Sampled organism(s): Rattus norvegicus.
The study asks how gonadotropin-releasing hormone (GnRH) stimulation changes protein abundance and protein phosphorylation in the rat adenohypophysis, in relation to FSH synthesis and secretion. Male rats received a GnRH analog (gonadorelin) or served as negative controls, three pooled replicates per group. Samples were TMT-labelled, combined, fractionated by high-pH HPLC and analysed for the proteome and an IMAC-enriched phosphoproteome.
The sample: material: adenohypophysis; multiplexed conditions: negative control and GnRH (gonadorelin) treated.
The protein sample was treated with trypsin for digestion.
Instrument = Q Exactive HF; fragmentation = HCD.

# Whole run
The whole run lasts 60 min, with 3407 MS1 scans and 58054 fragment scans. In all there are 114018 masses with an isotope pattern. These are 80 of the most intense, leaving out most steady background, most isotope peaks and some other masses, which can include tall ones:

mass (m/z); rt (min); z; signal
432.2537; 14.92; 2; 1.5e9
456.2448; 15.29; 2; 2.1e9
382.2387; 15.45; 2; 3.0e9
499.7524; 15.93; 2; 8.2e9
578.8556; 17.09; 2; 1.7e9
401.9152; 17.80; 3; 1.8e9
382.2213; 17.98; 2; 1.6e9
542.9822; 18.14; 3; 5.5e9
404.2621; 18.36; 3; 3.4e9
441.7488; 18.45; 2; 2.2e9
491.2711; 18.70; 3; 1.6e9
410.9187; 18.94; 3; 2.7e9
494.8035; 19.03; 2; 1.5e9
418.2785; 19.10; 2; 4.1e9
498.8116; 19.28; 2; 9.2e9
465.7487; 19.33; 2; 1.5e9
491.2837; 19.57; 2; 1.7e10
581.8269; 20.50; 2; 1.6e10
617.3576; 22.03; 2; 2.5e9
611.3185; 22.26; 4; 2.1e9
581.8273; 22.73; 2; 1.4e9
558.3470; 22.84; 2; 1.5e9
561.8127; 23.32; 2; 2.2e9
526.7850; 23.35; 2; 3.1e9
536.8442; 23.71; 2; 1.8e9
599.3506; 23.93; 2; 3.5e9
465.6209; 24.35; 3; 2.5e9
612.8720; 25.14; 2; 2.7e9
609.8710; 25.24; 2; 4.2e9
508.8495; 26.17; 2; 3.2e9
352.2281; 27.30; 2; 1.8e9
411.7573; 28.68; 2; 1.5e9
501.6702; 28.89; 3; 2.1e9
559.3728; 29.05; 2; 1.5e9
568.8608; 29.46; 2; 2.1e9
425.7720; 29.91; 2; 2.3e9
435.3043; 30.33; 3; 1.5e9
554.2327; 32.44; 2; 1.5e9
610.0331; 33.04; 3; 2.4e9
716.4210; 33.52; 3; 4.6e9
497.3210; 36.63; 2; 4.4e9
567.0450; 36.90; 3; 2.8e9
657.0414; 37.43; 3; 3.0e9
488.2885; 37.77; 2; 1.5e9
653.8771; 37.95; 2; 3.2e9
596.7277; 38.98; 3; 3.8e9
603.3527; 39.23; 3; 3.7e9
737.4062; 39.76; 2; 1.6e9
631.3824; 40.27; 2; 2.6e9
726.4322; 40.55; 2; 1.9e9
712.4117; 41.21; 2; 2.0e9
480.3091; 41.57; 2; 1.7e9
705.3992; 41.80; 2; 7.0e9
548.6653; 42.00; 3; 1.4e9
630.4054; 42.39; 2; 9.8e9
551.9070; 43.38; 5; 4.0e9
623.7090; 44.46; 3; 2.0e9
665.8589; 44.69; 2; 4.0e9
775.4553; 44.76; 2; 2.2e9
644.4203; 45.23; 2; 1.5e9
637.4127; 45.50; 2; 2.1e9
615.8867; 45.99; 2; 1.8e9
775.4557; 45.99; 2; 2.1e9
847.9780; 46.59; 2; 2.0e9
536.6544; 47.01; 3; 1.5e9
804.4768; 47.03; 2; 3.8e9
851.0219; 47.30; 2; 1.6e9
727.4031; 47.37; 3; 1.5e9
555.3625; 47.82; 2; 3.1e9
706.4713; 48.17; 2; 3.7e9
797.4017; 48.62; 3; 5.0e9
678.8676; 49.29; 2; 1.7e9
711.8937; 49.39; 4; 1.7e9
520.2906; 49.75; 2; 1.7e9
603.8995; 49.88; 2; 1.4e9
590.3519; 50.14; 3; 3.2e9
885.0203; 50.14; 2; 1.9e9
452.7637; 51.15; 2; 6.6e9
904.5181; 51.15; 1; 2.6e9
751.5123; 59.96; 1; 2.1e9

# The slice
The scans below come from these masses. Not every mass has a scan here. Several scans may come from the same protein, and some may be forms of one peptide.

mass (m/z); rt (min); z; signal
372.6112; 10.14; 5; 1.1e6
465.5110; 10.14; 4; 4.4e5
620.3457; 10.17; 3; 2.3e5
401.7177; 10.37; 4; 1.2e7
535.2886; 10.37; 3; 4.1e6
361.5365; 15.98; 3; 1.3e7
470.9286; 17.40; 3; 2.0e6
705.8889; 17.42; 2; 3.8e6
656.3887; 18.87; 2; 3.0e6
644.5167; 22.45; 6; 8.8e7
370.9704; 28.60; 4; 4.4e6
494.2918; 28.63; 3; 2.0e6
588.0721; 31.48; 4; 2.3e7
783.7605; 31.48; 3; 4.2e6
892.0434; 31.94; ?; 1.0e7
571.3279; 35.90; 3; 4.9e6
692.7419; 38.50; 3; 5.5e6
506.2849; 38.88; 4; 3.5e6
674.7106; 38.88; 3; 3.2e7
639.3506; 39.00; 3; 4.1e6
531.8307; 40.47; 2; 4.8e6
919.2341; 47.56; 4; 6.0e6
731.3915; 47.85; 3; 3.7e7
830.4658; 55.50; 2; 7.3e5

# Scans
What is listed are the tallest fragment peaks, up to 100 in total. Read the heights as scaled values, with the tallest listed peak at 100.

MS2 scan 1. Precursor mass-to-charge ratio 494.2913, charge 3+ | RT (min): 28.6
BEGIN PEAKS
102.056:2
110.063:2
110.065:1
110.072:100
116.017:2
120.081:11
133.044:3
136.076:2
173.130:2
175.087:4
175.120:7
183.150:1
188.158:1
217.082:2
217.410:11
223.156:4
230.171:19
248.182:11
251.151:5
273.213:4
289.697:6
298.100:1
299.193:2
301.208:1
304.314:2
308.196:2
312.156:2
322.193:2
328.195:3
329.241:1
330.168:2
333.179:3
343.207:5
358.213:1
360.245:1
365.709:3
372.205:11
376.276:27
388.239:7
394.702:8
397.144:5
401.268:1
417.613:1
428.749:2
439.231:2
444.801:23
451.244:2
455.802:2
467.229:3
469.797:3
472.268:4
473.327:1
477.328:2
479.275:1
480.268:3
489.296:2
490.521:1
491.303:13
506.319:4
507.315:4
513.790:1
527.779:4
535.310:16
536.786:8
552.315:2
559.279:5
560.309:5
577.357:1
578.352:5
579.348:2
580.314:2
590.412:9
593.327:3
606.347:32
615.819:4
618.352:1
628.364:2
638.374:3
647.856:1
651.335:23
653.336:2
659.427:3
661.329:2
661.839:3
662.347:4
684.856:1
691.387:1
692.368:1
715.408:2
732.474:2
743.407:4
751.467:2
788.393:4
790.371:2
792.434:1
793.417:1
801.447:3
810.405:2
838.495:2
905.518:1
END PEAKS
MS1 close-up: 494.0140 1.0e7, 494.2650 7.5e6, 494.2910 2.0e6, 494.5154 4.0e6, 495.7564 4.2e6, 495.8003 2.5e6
Best hit: [+229.1629]-YLHSLNIVHR (very strong, 98%)
From: Serine/threonine-protein kinase DCLK1 (Dclk1, O08875)
Annotated peaks:
m/z 175.12: y1
m/z 638.37: y5
m/z 751.47: y6
m/z 838.50: y7
m/z 506.32: b2
m/z 322.19: b3^2
m/z 365.71: b4^2
m/z 479.28: b6^2
m/z 110.07: H immonium
m/z 136.08: Y immonium
m/z 230.17: intact tag
Probable second peptide in the scan: [+229.1629]-GTFAHLSELHC[+57.0215]DK[+229.1629]/4 at m/z 494.02, with y1 376.28, b2 388.24, y2 491.30, b3 535.31, b4 606.35, y3 651.34, b5 743.41, y4 788.39

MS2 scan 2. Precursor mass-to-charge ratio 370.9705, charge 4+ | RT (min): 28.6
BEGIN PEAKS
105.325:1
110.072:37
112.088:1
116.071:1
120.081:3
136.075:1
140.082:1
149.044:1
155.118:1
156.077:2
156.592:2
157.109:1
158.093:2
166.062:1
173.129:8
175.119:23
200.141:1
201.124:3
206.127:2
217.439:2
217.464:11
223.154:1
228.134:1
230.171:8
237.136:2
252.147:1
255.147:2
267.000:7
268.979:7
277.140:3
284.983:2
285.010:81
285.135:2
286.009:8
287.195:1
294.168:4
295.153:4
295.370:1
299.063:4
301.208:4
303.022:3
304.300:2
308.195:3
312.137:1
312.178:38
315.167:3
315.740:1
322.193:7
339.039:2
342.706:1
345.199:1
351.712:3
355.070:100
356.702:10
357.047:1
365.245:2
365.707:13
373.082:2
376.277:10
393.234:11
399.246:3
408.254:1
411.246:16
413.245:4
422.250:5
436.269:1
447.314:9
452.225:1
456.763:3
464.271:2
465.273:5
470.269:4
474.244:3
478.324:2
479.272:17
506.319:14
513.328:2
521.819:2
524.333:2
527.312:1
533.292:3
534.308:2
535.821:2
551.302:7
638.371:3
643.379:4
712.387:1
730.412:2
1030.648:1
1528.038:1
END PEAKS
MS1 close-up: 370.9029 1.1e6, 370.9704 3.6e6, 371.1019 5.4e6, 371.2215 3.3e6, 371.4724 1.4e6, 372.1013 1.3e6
Same neutral mass as scan 1, in a different charge state and at about the same time. Shared peaks include that scan's b2, b3^2, b4^2, b6^2, y1 and y5.
Best hit: [+229.1629]-YLHSLNIVHR (very strong, 99%)
From: Serine/threonine-protein kinase DCLK1 (Dclk1, O08875)
Annotated peaks:
m/z 175.12: y1
m/z 312.18: y2
m/z 156.59: y2^2
m/z 411.25: y3
m/z 206.13: y3^2
m/z 524.33: y4
m/z 638.37: y5
m/z 393.23: b1
m/z 506.32: b2
m/z 643.38: b3
m/z 322.19: b3^2
m/z 730.41: b4
m/z 365.71: b4^2
m/z 422.25: b5^2
m/z 479.27: b6^2
m/z 535.82: b7^2
m/z 157.11: y1-18
m/z 158.09: y1-17
m/z 294.17: y2-18
m/z 295.15: y2-17
m/z 356.70: b4-18^2
m/z 413.25: b5-18^2
m/z 470.27: b6-18^2
m/z 478.32: a2
m/z 315.17: internal SLN
m/z 452.23: internal HSLN
m/z 110.07: H immonium
m/z 112.09: R-17 immonium
m/z 136.08: Y immonium
m/z 230.17: intact tag

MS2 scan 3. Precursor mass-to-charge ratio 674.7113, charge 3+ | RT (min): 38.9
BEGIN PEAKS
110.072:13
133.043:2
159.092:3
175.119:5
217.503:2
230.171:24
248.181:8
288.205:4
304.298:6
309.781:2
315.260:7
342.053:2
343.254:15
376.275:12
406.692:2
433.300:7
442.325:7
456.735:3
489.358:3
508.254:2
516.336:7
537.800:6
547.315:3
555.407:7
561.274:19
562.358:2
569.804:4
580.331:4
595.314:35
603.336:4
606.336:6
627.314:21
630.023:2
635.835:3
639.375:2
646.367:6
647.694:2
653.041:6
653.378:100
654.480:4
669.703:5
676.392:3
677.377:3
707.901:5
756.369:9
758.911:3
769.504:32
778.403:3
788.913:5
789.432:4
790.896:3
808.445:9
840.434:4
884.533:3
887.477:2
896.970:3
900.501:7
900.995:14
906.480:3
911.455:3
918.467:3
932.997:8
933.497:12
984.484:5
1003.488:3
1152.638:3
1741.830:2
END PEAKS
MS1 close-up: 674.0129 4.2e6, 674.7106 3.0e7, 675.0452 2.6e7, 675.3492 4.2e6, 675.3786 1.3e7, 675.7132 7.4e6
Best hit: [+229.1629]-IVLVDDREC[+57.0215]LM[+15.9949]GK[+229.1629] (very strong, 99%)
From: Phosphoribosylformylglycinamidine synthase (Pfas, D4AB17)
Annotated peaks:
m/z 376.28: y1
m/z 433.30: y2
m/z 580.33: y3
m/z 569.80: y7^2
m/z 627.31: y8^2
m/z 790.90: y11^2
m/z 840.43: y12^2
m/z 343.25: b1
m/z 442.33: b2
m/z 555.41: b3
m/z 654.48: b4
m/z 769.50: b5
m/z 884.53: b6
m/z 516.34: y3-64
m/z 676.39: y4-17
m/z 537.80: y7-64^2
m/z 595.31: y8-64^2
m/z 1152.64: b8-17
m/z 315.26: a1
m/z 653.38: precursor-64^3
m/z 133.04: C(cam) immonium
m/z 230.17: intact tag

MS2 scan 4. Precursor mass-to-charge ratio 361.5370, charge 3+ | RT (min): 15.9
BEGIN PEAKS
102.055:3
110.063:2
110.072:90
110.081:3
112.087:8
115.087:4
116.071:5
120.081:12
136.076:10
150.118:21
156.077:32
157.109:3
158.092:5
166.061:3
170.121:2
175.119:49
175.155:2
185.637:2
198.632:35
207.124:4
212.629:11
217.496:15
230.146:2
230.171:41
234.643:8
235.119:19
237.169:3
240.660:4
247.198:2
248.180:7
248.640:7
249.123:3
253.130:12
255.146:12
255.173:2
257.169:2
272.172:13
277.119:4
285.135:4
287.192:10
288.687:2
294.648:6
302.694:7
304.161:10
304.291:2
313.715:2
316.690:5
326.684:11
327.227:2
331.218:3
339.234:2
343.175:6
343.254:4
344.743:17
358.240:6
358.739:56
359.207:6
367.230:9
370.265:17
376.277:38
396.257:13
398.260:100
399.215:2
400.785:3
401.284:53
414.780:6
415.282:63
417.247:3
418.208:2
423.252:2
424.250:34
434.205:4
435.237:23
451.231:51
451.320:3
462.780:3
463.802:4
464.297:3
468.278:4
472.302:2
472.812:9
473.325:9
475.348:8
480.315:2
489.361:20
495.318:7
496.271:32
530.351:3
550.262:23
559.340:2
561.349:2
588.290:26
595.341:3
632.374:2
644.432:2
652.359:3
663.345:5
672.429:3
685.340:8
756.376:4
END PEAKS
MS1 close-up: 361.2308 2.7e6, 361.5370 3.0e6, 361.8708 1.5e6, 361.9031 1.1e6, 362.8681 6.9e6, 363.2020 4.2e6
Best hit: [+229.1629]-PAPHFER (very strong, 99%)
From: Protein 4.1 (Epb41, A6ISR5)
Annotated peaks:
m/z 175.12: y1
m/z 304.16: y2
m/z 451.23: y3
m/z 588.29: y4
m/z 294.65: y4^2
m/z 685.34: y5
m/z 343.18: y5^2
m/z 756.38: y6
m/z 327.23: b1
m/z 398.26: b2
m/z 495.32: b3
m/z 632.37: b4
m/z 316.69: b4^2
m/z 157.11: y1-18
m/z 158.09: y1-17
m/z 434.21: y3-17
m/z 370.27: a2
m/z 102.06: E immonium
m/z 110.07: H immonium
m/z 112.09: R-17 immonium
m/z 120.08: F immonium
m/z 230.17: intact tag

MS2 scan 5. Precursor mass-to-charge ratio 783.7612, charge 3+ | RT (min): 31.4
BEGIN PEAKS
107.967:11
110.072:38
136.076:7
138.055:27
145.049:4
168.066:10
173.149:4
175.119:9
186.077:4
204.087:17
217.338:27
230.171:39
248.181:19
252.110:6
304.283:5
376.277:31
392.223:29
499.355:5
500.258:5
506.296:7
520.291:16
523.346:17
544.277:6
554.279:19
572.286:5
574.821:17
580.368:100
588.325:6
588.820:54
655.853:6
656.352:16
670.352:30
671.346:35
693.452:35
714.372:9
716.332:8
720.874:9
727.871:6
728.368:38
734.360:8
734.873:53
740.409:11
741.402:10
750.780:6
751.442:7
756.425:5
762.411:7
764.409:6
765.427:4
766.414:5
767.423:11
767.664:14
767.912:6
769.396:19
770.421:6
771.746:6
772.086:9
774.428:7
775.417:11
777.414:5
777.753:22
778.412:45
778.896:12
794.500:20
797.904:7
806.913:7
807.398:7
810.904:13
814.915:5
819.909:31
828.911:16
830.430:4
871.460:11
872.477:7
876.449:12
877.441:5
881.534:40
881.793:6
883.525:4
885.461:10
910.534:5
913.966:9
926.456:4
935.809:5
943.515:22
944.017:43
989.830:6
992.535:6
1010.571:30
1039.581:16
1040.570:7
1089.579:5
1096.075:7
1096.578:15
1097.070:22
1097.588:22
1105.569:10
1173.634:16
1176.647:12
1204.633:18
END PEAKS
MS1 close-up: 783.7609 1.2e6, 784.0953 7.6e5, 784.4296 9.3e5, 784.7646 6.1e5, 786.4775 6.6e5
Best hit: [+229.1629]-IRPGEQEHYESTIGFK[+229.1629] (very strong, 99%)
From: Protein 4.1 (Epb41, A6ISR5)
Annotated peaks:
m/z 376.28: y1
m/z 523.35: y2
m/z 580.37: y3
m/z 693.45: y4
m/z 794.50: y5
m/z 881.53: y6
m/z 1010.57: y7
m/z 1173.63: y8
m/z 655.85: y9^2
m/z 877.44: y13^2
m/z 499.36: b2
m/z 910.53: b6
m/z 1039.58: b7
m/z 520.29: b7^2
m/z 1176.65: b8
m/z 588.82: b8^2
m/z 670.35: b9^2
m/z 734.87: b10^2
m/z 828.91: b12^2
m/z 885.46: b13^2
m/z 913.97: b14^2
m/z 769.40: b11-18^2
m/z 819.91: b12-18^2
m/z 876.45: b13-18^2
m/z 777.75: precursor-18^3
m/z 110.07: H immonium
m/z 136.08: Y immonium
m/z 230.17: intact tag

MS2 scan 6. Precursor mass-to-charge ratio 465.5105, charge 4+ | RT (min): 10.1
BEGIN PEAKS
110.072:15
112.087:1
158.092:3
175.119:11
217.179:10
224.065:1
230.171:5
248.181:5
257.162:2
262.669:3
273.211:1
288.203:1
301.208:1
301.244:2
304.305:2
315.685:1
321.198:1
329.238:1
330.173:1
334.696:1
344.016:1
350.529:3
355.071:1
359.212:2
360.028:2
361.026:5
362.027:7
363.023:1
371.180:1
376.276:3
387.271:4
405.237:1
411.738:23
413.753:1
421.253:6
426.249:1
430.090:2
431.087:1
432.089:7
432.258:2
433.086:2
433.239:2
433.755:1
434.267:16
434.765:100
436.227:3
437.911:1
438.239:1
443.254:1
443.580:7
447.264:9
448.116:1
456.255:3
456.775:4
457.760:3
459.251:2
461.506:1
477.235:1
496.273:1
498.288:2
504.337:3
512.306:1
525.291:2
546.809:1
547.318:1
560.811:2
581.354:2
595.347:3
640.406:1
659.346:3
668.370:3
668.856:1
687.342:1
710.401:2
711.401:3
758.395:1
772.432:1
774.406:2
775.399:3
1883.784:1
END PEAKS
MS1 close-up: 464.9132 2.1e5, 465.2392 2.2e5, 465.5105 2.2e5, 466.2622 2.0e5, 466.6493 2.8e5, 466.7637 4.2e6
Best hit: [+229.1629]-VRPSGHEGAASGHVLR (strong, 95%)
From: Phosphoribosylformylglycinamidine synthase (Pfas, D4AB17)
Annotated peaks:
m/z 175.12: y1
m/z 288.20: y2
m/z 387.27: y3
m/z 262.67: y4^2
m/z 581.35: y5
m/z 334.70: y6^2
m/z 329.24: b1
m/z 432.26: b6^2
m/z 525.29: b8^2
m/z 350.53: b8^3
m/z 560.81: b9^2
m/z 158.09: y1-17
m/z 659.35: b12-18^2
m/z 301.24: a1
m/z 110.07: H immonium
m/z 112.09: R-17 immonium
m/z 230.17: intact tag

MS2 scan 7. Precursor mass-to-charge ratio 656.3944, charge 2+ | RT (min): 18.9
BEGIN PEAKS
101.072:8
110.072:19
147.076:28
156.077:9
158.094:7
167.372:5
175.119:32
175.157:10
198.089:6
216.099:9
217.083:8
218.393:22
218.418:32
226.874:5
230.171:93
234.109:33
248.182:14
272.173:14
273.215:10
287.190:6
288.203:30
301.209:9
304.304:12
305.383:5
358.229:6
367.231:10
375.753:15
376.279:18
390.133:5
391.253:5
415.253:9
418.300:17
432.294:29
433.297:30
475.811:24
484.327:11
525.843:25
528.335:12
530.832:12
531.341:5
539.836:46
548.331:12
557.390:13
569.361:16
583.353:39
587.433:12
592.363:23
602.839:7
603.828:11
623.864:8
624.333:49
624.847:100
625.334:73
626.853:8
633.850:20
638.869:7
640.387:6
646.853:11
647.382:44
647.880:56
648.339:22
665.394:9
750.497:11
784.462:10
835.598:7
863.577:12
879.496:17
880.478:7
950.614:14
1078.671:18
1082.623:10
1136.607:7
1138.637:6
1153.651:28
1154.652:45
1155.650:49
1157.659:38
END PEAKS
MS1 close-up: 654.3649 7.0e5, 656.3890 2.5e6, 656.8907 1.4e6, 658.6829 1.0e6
Best hit: [+229.1629]-GQLHVDGK[+229.1629] (strong, 90%)
From: Phosphoribosylformylglycinamidine synthase (Pfas, D4AB17)
Annotated peaks:
m/z 376.28: y1
m/z 433.30: y2
m/z 548.33: y3
m/z 647.38: y4
m/z 784.46: y5
m/z 287.19: b1
m/z 415.25: b2
m/z 528.34: b3
m/z 665.39: b4
m/z 879.50: b6
m/z 647.88: precursor-17^2
m/z 101.07: Q immonium
m/z 110.07: H immonium
m/z 230.17: intact tag

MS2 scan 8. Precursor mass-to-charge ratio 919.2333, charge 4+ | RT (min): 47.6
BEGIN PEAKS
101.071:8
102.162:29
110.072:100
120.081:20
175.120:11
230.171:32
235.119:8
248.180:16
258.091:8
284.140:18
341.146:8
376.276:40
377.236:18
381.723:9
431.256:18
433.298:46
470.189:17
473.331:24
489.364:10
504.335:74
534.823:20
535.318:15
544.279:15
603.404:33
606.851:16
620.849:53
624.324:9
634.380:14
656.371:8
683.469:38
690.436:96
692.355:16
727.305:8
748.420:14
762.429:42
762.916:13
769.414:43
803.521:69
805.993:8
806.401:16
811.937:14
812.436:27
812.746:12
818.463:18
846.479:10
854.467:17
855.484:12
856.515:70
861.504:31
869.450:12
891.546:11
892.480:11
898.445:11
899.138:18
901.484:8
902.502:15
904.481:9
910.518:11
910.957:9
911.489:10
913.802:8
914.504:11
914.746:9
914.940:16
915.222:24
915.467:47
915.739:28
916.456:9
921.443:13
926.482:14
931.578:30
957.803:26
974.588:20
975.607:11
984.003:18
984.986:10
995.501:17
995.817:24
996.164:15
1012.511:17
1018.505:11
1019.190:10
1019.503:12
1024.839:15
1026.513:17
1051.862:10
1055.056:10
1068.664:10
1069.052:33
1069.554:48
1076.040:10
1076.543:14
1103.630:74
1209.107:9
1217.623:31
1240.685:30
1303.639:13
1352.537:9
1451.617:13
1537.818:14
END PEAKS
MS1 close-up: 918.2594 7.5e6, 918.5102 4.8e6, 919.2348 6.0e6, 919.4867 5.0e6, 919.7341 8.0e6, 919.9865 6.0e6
Best hit: [+229.1629]-FSAVQVLEHPWVNDDGLPENEHQLSVAGK[+229.1629] (very strong, 99%)
From: Serine/threonine-protein kinase DCLK1 (Dclk1, O08875)
Annotated peaks:
m/z 376.28: y1
m/z 433.30: y2
m/z 504.34: y3
m/z 603.40: y4
m/z 690.44: y5
m/z 803.52: y6
m/z 931.58: y7
m/z 534.82: y8^2
m/z 656.37: y10^2
m/z 1537.82: y12
m/z 769.41: y12^2
m/z 854.47: y14^2
m/z 1026.51: y17^2
m/z 1076.04: y18^2
m/z 1217.62: y20^2
m/z 377.24: b1
m/z 634.38: b4
m/z 762.43: b5
m/z 861.50: b6
m/z 974.59: b7
m/z 1103.63: b8
m/z 1240.69: b9
m/z 620.85: b9^2
m/z 926.48: b14^2
m/z 984.00: b15^2
m/z 1012.51: b16^2
m/z 1069.05: b17^2
m/z 1303.64: b21^2
m/z 957.80: b23^3
m/z 995.50: b24^3
m/z 1209.11: y20-17^2
m/z 235.12: internal HP
m/z 284.14: internal PW
m/z 341.15: internal PEN
m/z 470.19: internal PENE
m/z 727.31: internal PWVNDD
m/z 101.07: Q immonium
m/z 110.07: H immonium
m/z 120.08: F immonium
m/z 230.17: intact tag
m/z 1069.55: b17^2 13C
m/z 1076.54: y18^2 13C

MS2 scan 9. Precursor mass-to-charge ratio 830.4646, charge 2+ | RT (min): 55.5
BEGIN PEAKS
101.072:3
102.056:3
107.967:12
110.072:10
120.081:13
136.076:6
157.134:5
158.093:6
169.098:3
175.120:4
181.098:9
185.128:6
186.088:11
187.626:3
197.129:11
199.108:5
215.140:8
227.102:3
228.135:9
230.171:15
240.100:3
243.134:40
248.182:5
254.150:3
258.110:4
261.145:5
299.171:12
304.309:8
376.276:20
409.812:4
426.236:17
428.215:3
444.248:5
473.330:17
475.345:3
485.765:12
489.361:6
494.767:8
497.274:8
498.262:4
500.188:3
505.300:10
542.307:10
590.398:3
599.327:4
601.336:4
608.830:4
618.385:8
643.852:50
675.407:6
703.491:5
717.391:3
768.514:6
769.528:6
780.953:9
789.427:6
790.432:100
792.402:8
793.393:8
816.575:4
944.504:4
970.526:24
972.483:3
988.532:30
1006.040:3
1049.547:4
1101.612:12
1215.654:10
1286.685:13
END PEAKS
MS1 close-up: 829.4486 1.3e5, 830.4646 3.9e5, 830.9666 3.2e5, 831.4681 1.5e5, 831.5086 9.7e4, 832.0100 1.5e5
Best hit: [+229.1629]-FQLGDPTLNALEI (very strong, 99%)
From: Phosphoribosylformylglycinamidine synthase (Pfas, D4AB17)
Annotated peaks:
m/z 261.15: y2
m/z 505.30: b2
m/z 618.39: b3
m/z 675.41: b4
m/z 790.43: b5
m/z 988.53: b7
m/z 1101.61: b8
m/z 1215.65: b9
m/z 1286.69: b10
m/z 243.13: y2-18
m/z 970.53: b7-18
m/z 590.40: a3
m/z 299.17: internal QLG
m/z 426.24: internal PTLN
m/z 428.22: internal NALE
m/z 497.27: internal PTLNA
m/z 101.07: Q immonium
m/z 102.06: E immonium
m/z 120.08: F immonium
m/z 230.17: intact tag

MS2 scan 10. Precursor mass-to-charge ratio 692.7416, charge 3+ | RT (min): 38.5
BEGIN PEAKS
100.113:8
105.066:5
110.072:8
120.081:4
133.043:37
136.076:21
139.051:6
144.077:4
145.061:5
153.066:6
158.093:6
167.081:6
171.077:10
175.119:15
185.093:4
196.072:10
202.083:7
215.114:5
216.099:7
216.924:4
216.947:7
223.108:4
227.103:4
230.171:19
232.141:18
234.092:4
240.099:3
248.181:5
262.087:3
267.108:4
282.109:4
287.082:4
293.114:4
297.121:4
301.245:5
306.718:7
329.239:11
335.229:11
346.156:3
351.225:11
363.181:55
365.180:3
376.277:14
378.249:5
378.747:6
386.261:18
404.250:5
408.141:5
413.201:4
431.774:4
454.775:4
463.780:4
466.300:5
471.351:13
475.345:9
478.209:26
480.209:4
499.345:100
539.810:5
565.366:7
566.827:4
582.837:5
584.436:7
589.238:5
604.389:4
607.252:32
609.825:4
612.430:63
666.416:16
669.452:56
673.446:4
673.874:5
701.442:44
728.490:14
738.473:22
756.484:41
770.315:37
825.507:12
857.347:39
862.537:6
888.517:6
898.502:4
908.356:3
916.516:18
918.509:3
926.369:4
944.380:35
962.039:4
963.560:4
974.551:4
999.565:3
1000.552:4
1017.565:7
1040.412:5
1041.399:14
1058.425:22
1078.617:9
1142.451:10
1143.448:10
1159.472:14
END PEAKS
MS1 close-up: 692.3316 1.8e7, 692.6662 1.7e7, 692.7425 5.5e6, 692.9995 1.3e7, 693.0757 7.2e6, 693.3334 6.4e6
Best hit: [+229.1629]-HVVTPVTDPSLPEVK[+229.1629] (strong, 90%)
From: SUN domain-containing ossification factor (Suco, Q710E6)
Annotated peaks:
m/z 376.28: y1
m/z 475.35: y2
m/z 604.39: y3
m/z 701.44: y4
m/z 351.23: y4^2
m/z 466.30: b2
m/z 565.37: b3
m/z 666.42: b4
m/z 862.54: b6
m/z 431.77: b6^2
m/z 1078.62: b8
m/z 539.81: b8^2
m/z 110.07: H immonium
m/z 230.17: intact tag
Probable second peptide in the scan: [+229.1629]-VGLIGSC[+57.0215]TNSSYEDMGR/3 at m/z 692.33, with y1 175.12, y2 232.14, y3 363.18, b2 386.26, y4 478.21, b3 499.35, y5 607.25, b4 612.43, b5 669.45, b6 756.48, y6 770.32, y7 857.35, b7 916.52, y8 944.38, b8 1017.57, y9 1058.43, y10 1159.47

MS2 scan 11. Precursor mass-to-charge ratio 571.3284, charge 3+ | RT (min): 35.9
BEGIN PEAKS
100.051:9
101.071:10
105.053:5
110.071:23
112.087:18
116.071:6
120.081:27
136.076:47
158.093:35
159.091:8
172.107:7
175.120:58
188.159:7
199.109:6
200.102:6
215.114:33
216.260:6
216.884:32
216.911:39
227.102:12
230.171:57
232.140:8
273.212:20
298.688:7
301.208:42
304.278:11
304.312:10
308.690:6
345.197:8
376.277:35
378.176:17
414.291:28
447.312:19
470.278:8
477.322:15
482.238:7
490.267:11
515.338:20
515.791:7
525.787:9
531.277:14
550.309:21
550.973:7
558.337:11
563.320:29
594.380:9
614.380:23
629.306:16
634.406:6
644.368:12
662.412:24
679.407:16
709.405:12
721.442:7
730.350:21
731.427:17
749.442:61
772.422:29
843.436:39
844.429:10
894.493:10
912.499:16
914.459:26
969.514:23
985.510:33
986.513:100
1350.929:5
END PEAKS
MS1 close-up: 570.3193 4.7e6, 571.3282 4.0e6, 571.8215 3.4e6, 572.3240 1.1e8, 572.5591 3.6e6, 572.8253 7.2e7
Best hit: [+229.1629]-DWLQPEVHTK[+229.1629] isolated at M+1 (strong, 85%) or another sequence or form (very weak, 15%)
From: Zinc finger protein 444 (Zfp444, D3ZV88)
Annotated peaks:
m/z 376.28: y1
m/z 477.32: y2
m/z 614.38: y3
m/z 470.28: y6^2
m/z 345.20: b1
m/z 531.28: b2
m/z 644.37: b3
m/z 772.42: b4
m/z 298.69: y3-18^2
m/z 101.07: Q immonium
m/z 110.07: H immonium
m/z 159.09: W immonium
m/z 230.17: intact tag

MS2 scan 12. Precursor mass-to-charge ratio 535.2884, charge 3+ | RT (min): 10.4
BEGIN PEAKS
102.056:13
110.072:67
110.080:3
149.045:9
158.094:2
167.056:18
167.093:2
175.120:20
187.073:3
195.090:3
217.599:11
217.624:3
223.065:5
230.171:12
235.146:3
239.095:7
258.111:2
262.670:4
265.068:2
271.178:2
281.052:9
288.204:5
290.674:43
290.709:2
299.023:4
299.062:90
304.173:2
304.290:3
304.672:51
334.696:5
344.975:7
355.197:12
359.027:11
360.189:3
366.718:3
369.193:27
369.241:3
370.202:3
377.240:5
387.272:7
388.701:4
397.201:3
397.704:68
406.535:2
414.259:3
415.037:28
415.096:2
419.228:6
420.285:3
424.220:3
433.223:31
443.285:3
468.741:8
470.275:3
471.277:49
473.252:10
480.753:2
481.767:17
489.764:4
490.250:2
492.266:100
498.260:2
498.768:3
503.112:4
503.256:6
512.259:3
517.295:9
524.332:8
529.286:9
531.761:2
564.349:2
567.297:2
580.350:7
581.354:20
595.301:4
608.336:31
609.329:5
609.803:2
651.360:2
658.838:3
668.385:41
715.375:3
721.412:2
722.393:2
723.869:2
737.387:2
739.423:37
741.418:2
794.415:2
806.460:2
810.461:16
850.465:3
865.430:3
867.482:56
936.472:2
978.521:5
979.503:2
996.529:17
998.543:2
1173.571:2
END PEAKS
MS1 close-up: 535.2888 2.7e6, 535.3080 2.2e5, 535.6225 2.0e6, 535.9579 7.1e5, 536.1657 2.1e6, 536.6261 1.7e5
Against scan 6, this peptide measures about 255.17 Da lighter. Recurring here: scan 6's y1, y2, y3, y4^2, y5 and y6^2. Moved by the same mass, divided by the ion's charge: that scan's b6^2 to 304.67 (b4^2 here), b8^2 to 397.70 (b6^2 here), b9^2 to 433.22 (b7^2 here).
Best hit: [+229.1629]-PSGHEGAASGHVLR (very strong, 99%)
From: Phosphoribosylformylglycinamidine synthase (Pfas, D4AB17)
Annotated peaks:
m/z 175.12: y1
m/z 288.20: y2
m/z 387.27: y3
m/z 524.33: y4
m/z 262.67: y4^2
m/z 581.35: y5
m/z 668.39: y6
m/z 334.70: y6^2
m/z 739.42: y7
m/z 810.46: y8
m/z 867.48: y9
m/z 996.53: y10
m/z 498.77: y10^2
m/z 567.30: y11^2
m/z 414.26: b2
m/z 471.28: b3
m/z 608.34: b4
m/z 304.67: b4^2
m/z 737.39: b5
m/z 369.19: b5^2
m/z 397.70: b6^2
m/z 865.43: b7
m/z 433.22: b7^2
m/z 936.47: b8
m/z 468.74: b8^2
m/z 512.26: b9^2
m/z 658.84: b12^2
m/z 715.38: b13^2
m/z 158.09: y1-17
m/z 271.18: y2-17
m/z 651.36: y6-17
m/z 721.41: y7-18
m/z 722.39: y7-17
m/z 850.47: y9-17
m/z 978.52: y10-18
m/z 979.50: y10-17
m/z 489.76: y10-18^2
m/z 490.25: y10-17^2
m/z 1173.57: y12-17
m/z 360.19: b5-18^2
m/z 388.70: b6-18^2
m/z 424.22: b7-18^2
m/z 503.26: b9-18^2
m/z 531.76: b10-18^2
m/z 443.29: a3
m/z 529.29: precursor-18^3
m/z 167.09: internal GH-28
m/z 187.07: internal EG
m/z 195.09: internal GH
m/z 258.11: internal EGA
m/z 102.06: E immonium
m/z 110.07: H immonium
m/z 230.17: intact tag

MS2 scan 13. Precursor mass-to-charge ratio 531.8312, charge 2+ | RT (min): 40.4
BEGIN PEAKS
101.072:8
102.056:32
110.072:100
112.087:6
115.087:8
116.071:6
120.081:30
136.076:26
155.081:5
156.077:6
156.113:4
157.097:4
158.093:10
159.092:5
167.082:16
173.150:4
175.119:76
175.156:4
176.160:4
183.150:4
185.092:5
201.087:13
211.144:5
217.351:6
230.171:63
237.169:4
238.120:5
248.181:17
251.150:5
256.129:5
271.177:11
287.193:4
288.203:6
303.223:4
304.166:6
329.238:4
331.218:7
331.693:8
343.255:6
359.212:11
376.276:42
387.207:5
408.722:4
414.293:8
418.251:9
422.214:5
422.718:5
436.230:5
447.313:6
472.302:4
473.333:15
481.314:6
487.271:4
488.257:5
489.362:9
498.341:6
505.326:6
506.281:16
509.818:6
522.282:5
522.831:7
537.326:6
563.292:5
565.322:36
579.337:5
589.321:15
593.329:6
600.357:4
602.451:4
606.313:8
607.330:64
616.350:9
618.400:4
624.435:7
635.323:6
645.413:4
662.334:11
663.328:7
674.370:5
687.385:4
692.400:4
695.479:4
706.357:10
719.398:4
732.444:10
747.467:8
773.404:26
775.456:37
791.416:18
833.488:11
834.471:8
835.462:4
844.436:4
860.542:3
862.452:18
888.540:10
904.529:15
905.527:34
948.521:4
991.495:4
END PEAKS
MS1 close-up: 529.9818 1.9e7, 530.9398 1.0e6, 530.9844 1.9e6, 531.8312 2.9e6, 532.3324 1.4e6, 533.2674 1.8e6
Best hit: [+229.1629]-TSFPLIR (weak, 50%) or another sequence or form (weak, 50%)
From: SUN domain-containing ossification factor (Suco, Q710E6), if the peptide is right
Annotated peaks:
m/z 175.12: y1
m/z 288.20: y2
m/z 498.34: y4
m/z 645.41: y5
m/z 732.44: y6
m/z 331.22: b1
m/z 418.25: b2
m/z 565.32: b3
m/z 775.46: b5
m/z 888.54: b6
m/z 158.09: y1-17
m/z 271.18: y2-17
m/z 481.31: y4-17
m/z 303.22: a1
m/z 537.33: a3
m/z 747.47: a5
m/z 860.54: a6
m/z 522.83: precursor-18^2
m/z 112.09: R-17 immonium
m/z 120.08: F immonium
m/z 230.17: intact tag

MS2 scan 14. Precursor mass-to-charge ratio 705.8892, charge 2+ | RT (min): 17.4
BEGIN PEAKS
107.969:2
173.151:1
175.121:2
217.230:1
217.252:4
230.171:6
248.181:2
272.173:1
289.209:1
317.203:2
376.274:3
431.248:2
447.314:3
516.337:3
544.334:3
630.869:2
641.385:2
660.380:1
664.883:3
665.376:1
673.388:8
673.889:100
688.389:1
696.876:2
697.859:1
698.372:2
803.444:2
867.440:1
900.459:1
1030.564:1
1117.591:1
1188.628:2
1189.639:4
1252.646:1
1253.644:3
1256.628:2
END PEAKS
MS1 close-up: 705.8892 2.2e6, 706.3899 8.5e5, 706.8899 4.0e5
Best hit: [+229.1629]-SGGIGSM[+15.9949]EAK[+229.1629] (strong, 85%) or another sequence or form (very weak, 15%)
From: Phosphoribosylformylglycinamidine synthase (Pfas, D4AB17)
Annotated peaks:
m/z 376.27: y1
m/z 447.31: y2
m/z 867.44: y6
m/z 317.20: b1
m/z 431.25: b3
m/z 544.33: b4
m/z 688.39: b6
m/z 803.44: y6-64
m/z 900.46: b8-64
m/z 289.21: a1
m/z 516.34: a4
m/z 673.89: precursor-64^2
m/z 696.88: precursor-18^2
m/z 230.17: intact tag

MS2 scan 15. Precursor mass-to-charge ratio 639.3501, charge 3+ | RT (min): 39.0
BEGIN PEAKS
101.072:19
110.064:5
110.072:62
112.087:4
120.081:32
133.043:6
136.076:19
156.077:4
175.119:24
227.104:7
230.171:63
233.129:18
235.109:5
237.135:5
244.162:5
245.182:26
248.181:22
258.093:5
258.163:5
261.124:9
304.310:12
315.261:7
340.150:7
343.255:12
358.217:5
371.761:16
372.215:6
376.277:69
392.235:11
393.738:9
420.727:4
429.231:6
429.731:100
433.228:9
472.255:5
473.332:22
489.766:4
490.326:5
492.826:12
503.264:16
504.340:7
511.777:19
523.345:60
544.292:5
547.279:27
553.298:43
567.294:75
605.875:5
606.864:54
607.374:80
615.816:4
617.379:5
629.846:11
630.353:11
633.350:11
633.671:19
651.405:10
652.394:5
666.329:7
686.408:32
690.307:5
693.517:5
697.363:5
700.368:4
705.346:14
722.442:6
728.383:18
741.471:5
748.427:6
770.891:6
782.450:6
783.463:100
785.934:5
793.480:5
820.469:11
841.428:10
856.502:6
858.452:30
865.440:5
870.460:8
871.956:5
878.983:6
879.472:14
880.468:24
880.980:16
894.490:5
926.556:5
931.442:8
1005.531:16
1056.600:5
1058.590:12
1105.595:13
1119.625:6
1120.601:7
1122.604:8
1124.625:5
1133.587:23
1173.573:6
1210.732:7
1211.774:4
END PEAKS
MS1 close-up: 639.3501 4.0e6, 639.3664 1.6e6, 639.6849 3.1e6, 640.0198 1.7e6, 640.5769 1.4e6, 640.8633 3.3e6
Best hit: [+229.1629]-REVEDFQPYFK[+229.1629] (very strong, 99%)
From: Peroxiredoxin-like 2A (Prxl2a, Q6AXX6)
Annotated peaks:
m/z 376.28: y1
m/z 523.35: y2
m/z 686.41: y3
m/z 783.46: y4
m/z 392.24: y4^2
m/z 1058.59: y6
m/z 258.16: b2^2
m/z 372.22: b4^2
m/z 858.45: b5
m/z 429.73: b5^2
m/z 1005.53: b6
m/z 503.26: b6^2
m/z 1133.59: b7
m/z 567.29: b7^2
m/z 615.82: b8^2
m/z 697.36: b9^2
m/z 770.89: b10^2
m/z 894.49: y5-17
m/z 841.43: b5-17
m/z 420.73: b5-18^2
m/z 633.35: precursor-18^3
m/z 633.67: precursor-17^3
m/z 233.13: internal PY-28
m/z 261.12: internal PY
m/z 101.07: Q immonium
m/z 112.09: R-17 immonium
m/z 120.08: F immonium
m/z 136.08: Y immonium
m/z 230.17: intact tag

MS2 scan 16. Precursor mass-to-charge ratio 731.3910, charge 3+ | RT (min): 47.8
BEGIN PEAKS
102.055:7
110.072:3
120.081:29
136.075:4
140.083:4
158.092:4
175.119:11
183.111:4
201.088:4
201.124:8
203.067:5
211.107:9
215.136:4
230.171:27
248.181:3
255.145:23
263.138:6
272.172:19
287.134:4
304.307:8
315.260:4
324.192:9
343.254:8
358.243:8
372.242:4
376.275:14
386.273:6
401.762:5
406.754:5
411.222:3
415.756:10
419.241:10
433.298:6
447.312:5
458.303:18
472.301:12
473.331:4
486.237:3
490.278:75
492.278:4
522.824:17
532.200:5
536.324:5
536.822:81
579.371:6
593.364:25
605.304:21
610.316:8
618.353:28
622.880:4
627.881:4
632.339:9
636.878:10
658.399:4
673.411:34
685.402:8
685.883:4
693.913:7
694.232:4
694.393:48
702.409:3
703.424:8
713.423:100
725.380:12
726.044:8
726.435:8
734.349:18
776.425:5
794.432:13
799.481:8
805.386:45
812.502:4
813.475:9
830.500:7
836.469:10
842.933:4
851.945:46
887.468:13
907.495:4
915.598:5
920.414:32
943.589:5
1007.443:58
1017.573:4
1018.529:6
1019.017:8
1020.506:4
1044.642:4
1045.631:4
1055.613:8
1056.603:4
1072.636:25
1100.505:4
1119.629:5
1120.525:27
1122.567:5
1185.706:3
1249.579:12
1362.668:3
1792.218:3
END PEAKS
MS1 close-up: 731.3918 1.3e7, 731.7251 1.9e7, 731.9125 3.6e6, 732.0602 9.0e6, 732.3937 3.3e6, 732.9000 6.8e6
Best hit: [+229.1629]-RPLFSLELSDAEDAFPR (very strong, 99%)
From: Transforming growth factor beta receptor 3 like (Tgfbr3l, A0ABK0M4B4)
Annotated peaks:
m/z 175.12: y1
m/z 272.17: y2
m/z 419.24: y3
m/z 490.28: y4
m/z 605.30: y5
m/z 734.35: y6
m/z 805.39: y7
m/z 920.41: y8
m/z 1007.44: y9
m/z 1120.53: y10
m/z 1249.58: y11
m/z 1362.67: y12
m/z 386.27: b1
m/z 372.24: b4^2
m/z 830.50: b5
m/z 415.76: b5^2
m/z 943.59: b6
m/z 472.30: b6^2
m/z 1072.64: b7
m/z 536.82: b7^2
m/z 593.36: b8^2
m/z 636.88: b9^2
m/z 694.39: b10^2
m/z 794.43: b12^2
m/z 851.95: b13^2
m/z 887.47: b14^2
m/z 158.09: y1-17
m/z 255.15: y2-17
m/z 812.50: b5-18
m/z 813.48: b5-17
m/z 406.75: b5-18^2
m/z 1055.61: b7-17
m/z 627.88: b9-18^2
m/z 685.88: b10-17^2
m/z 842.93: b13-18^2
m/z 915.60: a6
m/z 1044.64: a7
m/z 725.38: precursor-18^3
m/z 183.11: internal SL-18
m/z 201.09: internal AE
m/z 201.12: internal SL
m/z 203.07: internal SD
m/z 102.06: E immonium
m/z 120.08: F immonium
m/z 230.17: intact tag

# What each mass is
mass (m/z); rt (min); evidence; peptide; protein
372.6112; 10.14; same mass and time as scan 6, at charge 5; [+229.1629]-VRPSGHEGAASGHVLR; Pfas
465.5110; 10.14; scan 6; [+229.1629]-VRPSGHEGAASGHVLR; Pfas
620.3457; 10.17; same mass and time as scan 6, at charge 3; [+229.1629]-VRPSGHEGAASGHVLR; Pfas
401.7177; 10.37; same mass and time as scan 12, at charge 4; [+229.1629]-PSGHEGAASGHVLR; Pfas
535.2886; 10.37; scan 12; [+229.1629]-PSGHEGAASGHVLR; Pfas
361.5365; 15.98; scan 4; [+229.1629]-PAPHFER; Epb41
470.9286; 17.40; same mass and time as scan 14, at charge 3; [+229.1629]-SGGIGSM[+15.9949]EAK[+229.1629]; Pfas
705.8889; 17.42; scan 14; [+229.1629]-SGGIGSM[+15.9949]EAK[+229.1629]; Pfas
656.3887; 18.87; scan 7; [+229.1629]-GQLHVDGK[+229.1629]; Pfas
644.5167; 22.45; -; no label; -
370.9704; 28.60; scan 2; [+229.1629]-YLHSLNIVHR; Dclk1
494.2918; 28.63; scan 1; [+229.1629]-YLHSLNIVHR; Dclk1
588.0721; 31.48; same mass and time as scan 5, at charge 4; [+229.1629]-IRPGEQEHYESTIGFK[+229.1629]; Epb41
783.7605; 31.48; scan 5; [+229.1629]-IRPGEQEHYESTIGFK[+229.1629]; Epb41
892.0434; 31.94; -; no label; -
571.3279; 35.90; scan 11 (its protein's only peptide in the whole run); [+229.1629]-DWLQPEVHTK[+229.1629] isolated at M+1; Zfp444 (rests on one peptide)
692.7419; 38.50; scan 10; [+229.1629]-HVVTPVTDPSLPEVK[+229.1629]; Suco
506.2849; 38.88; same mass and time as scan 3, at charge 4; [+229.1629]-IVLVDDREC[+57.0215]LM[+15.9949]GK[+229.1629]; Pfas
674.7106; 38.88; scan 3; [+229.1629]-IVLVDDREC[+57.0215]LM[+15.9949]GK[+229.1629]; Pfas
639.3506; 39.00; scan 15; [+229.1629]-REVEDFQPYFK[+229.1629]; Prxl2a
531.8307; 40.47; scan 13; [+229.1629]-TSFPLIR (only a guess); Suco, if the peptide is right
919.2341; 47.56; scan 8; [+229.1629]-FSAVQVLEHPWVNDDGLPENEHQLSVAGK[+229.1629]; Dclk1
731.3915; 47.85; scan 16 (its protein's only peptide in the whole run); [+229.1629]-RPLFSLELSDAEDAFPR; Tgfbr3l (rests on one peptide)
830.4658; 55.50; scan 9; [+229.1629]-FQLGDPTLNALEI; Pfas

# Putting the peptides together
- Scans 1, 2 and 8: 2 peptides of Serine/threonine-protein kinase DCLK1 (Dclk1, O08875). These scans cover residues 194-203 and 329-357 of its 433 residues.
- Scans 3, 6, 7, 9, 12 and 14: 6 peptides of Phosphoribosylformylglycinamidine synthase (Pfas, D4AB17). These scans cover residues 9-24, 237-244, 427-436, 542-554 and 598-610 of its 1337 residues.
- Scans 4 and 5: 2 peptides of Protein 4.1 (Epb41, A6ISR5). These scans cover residues 470-485 and 546-552 of its 1028 residues.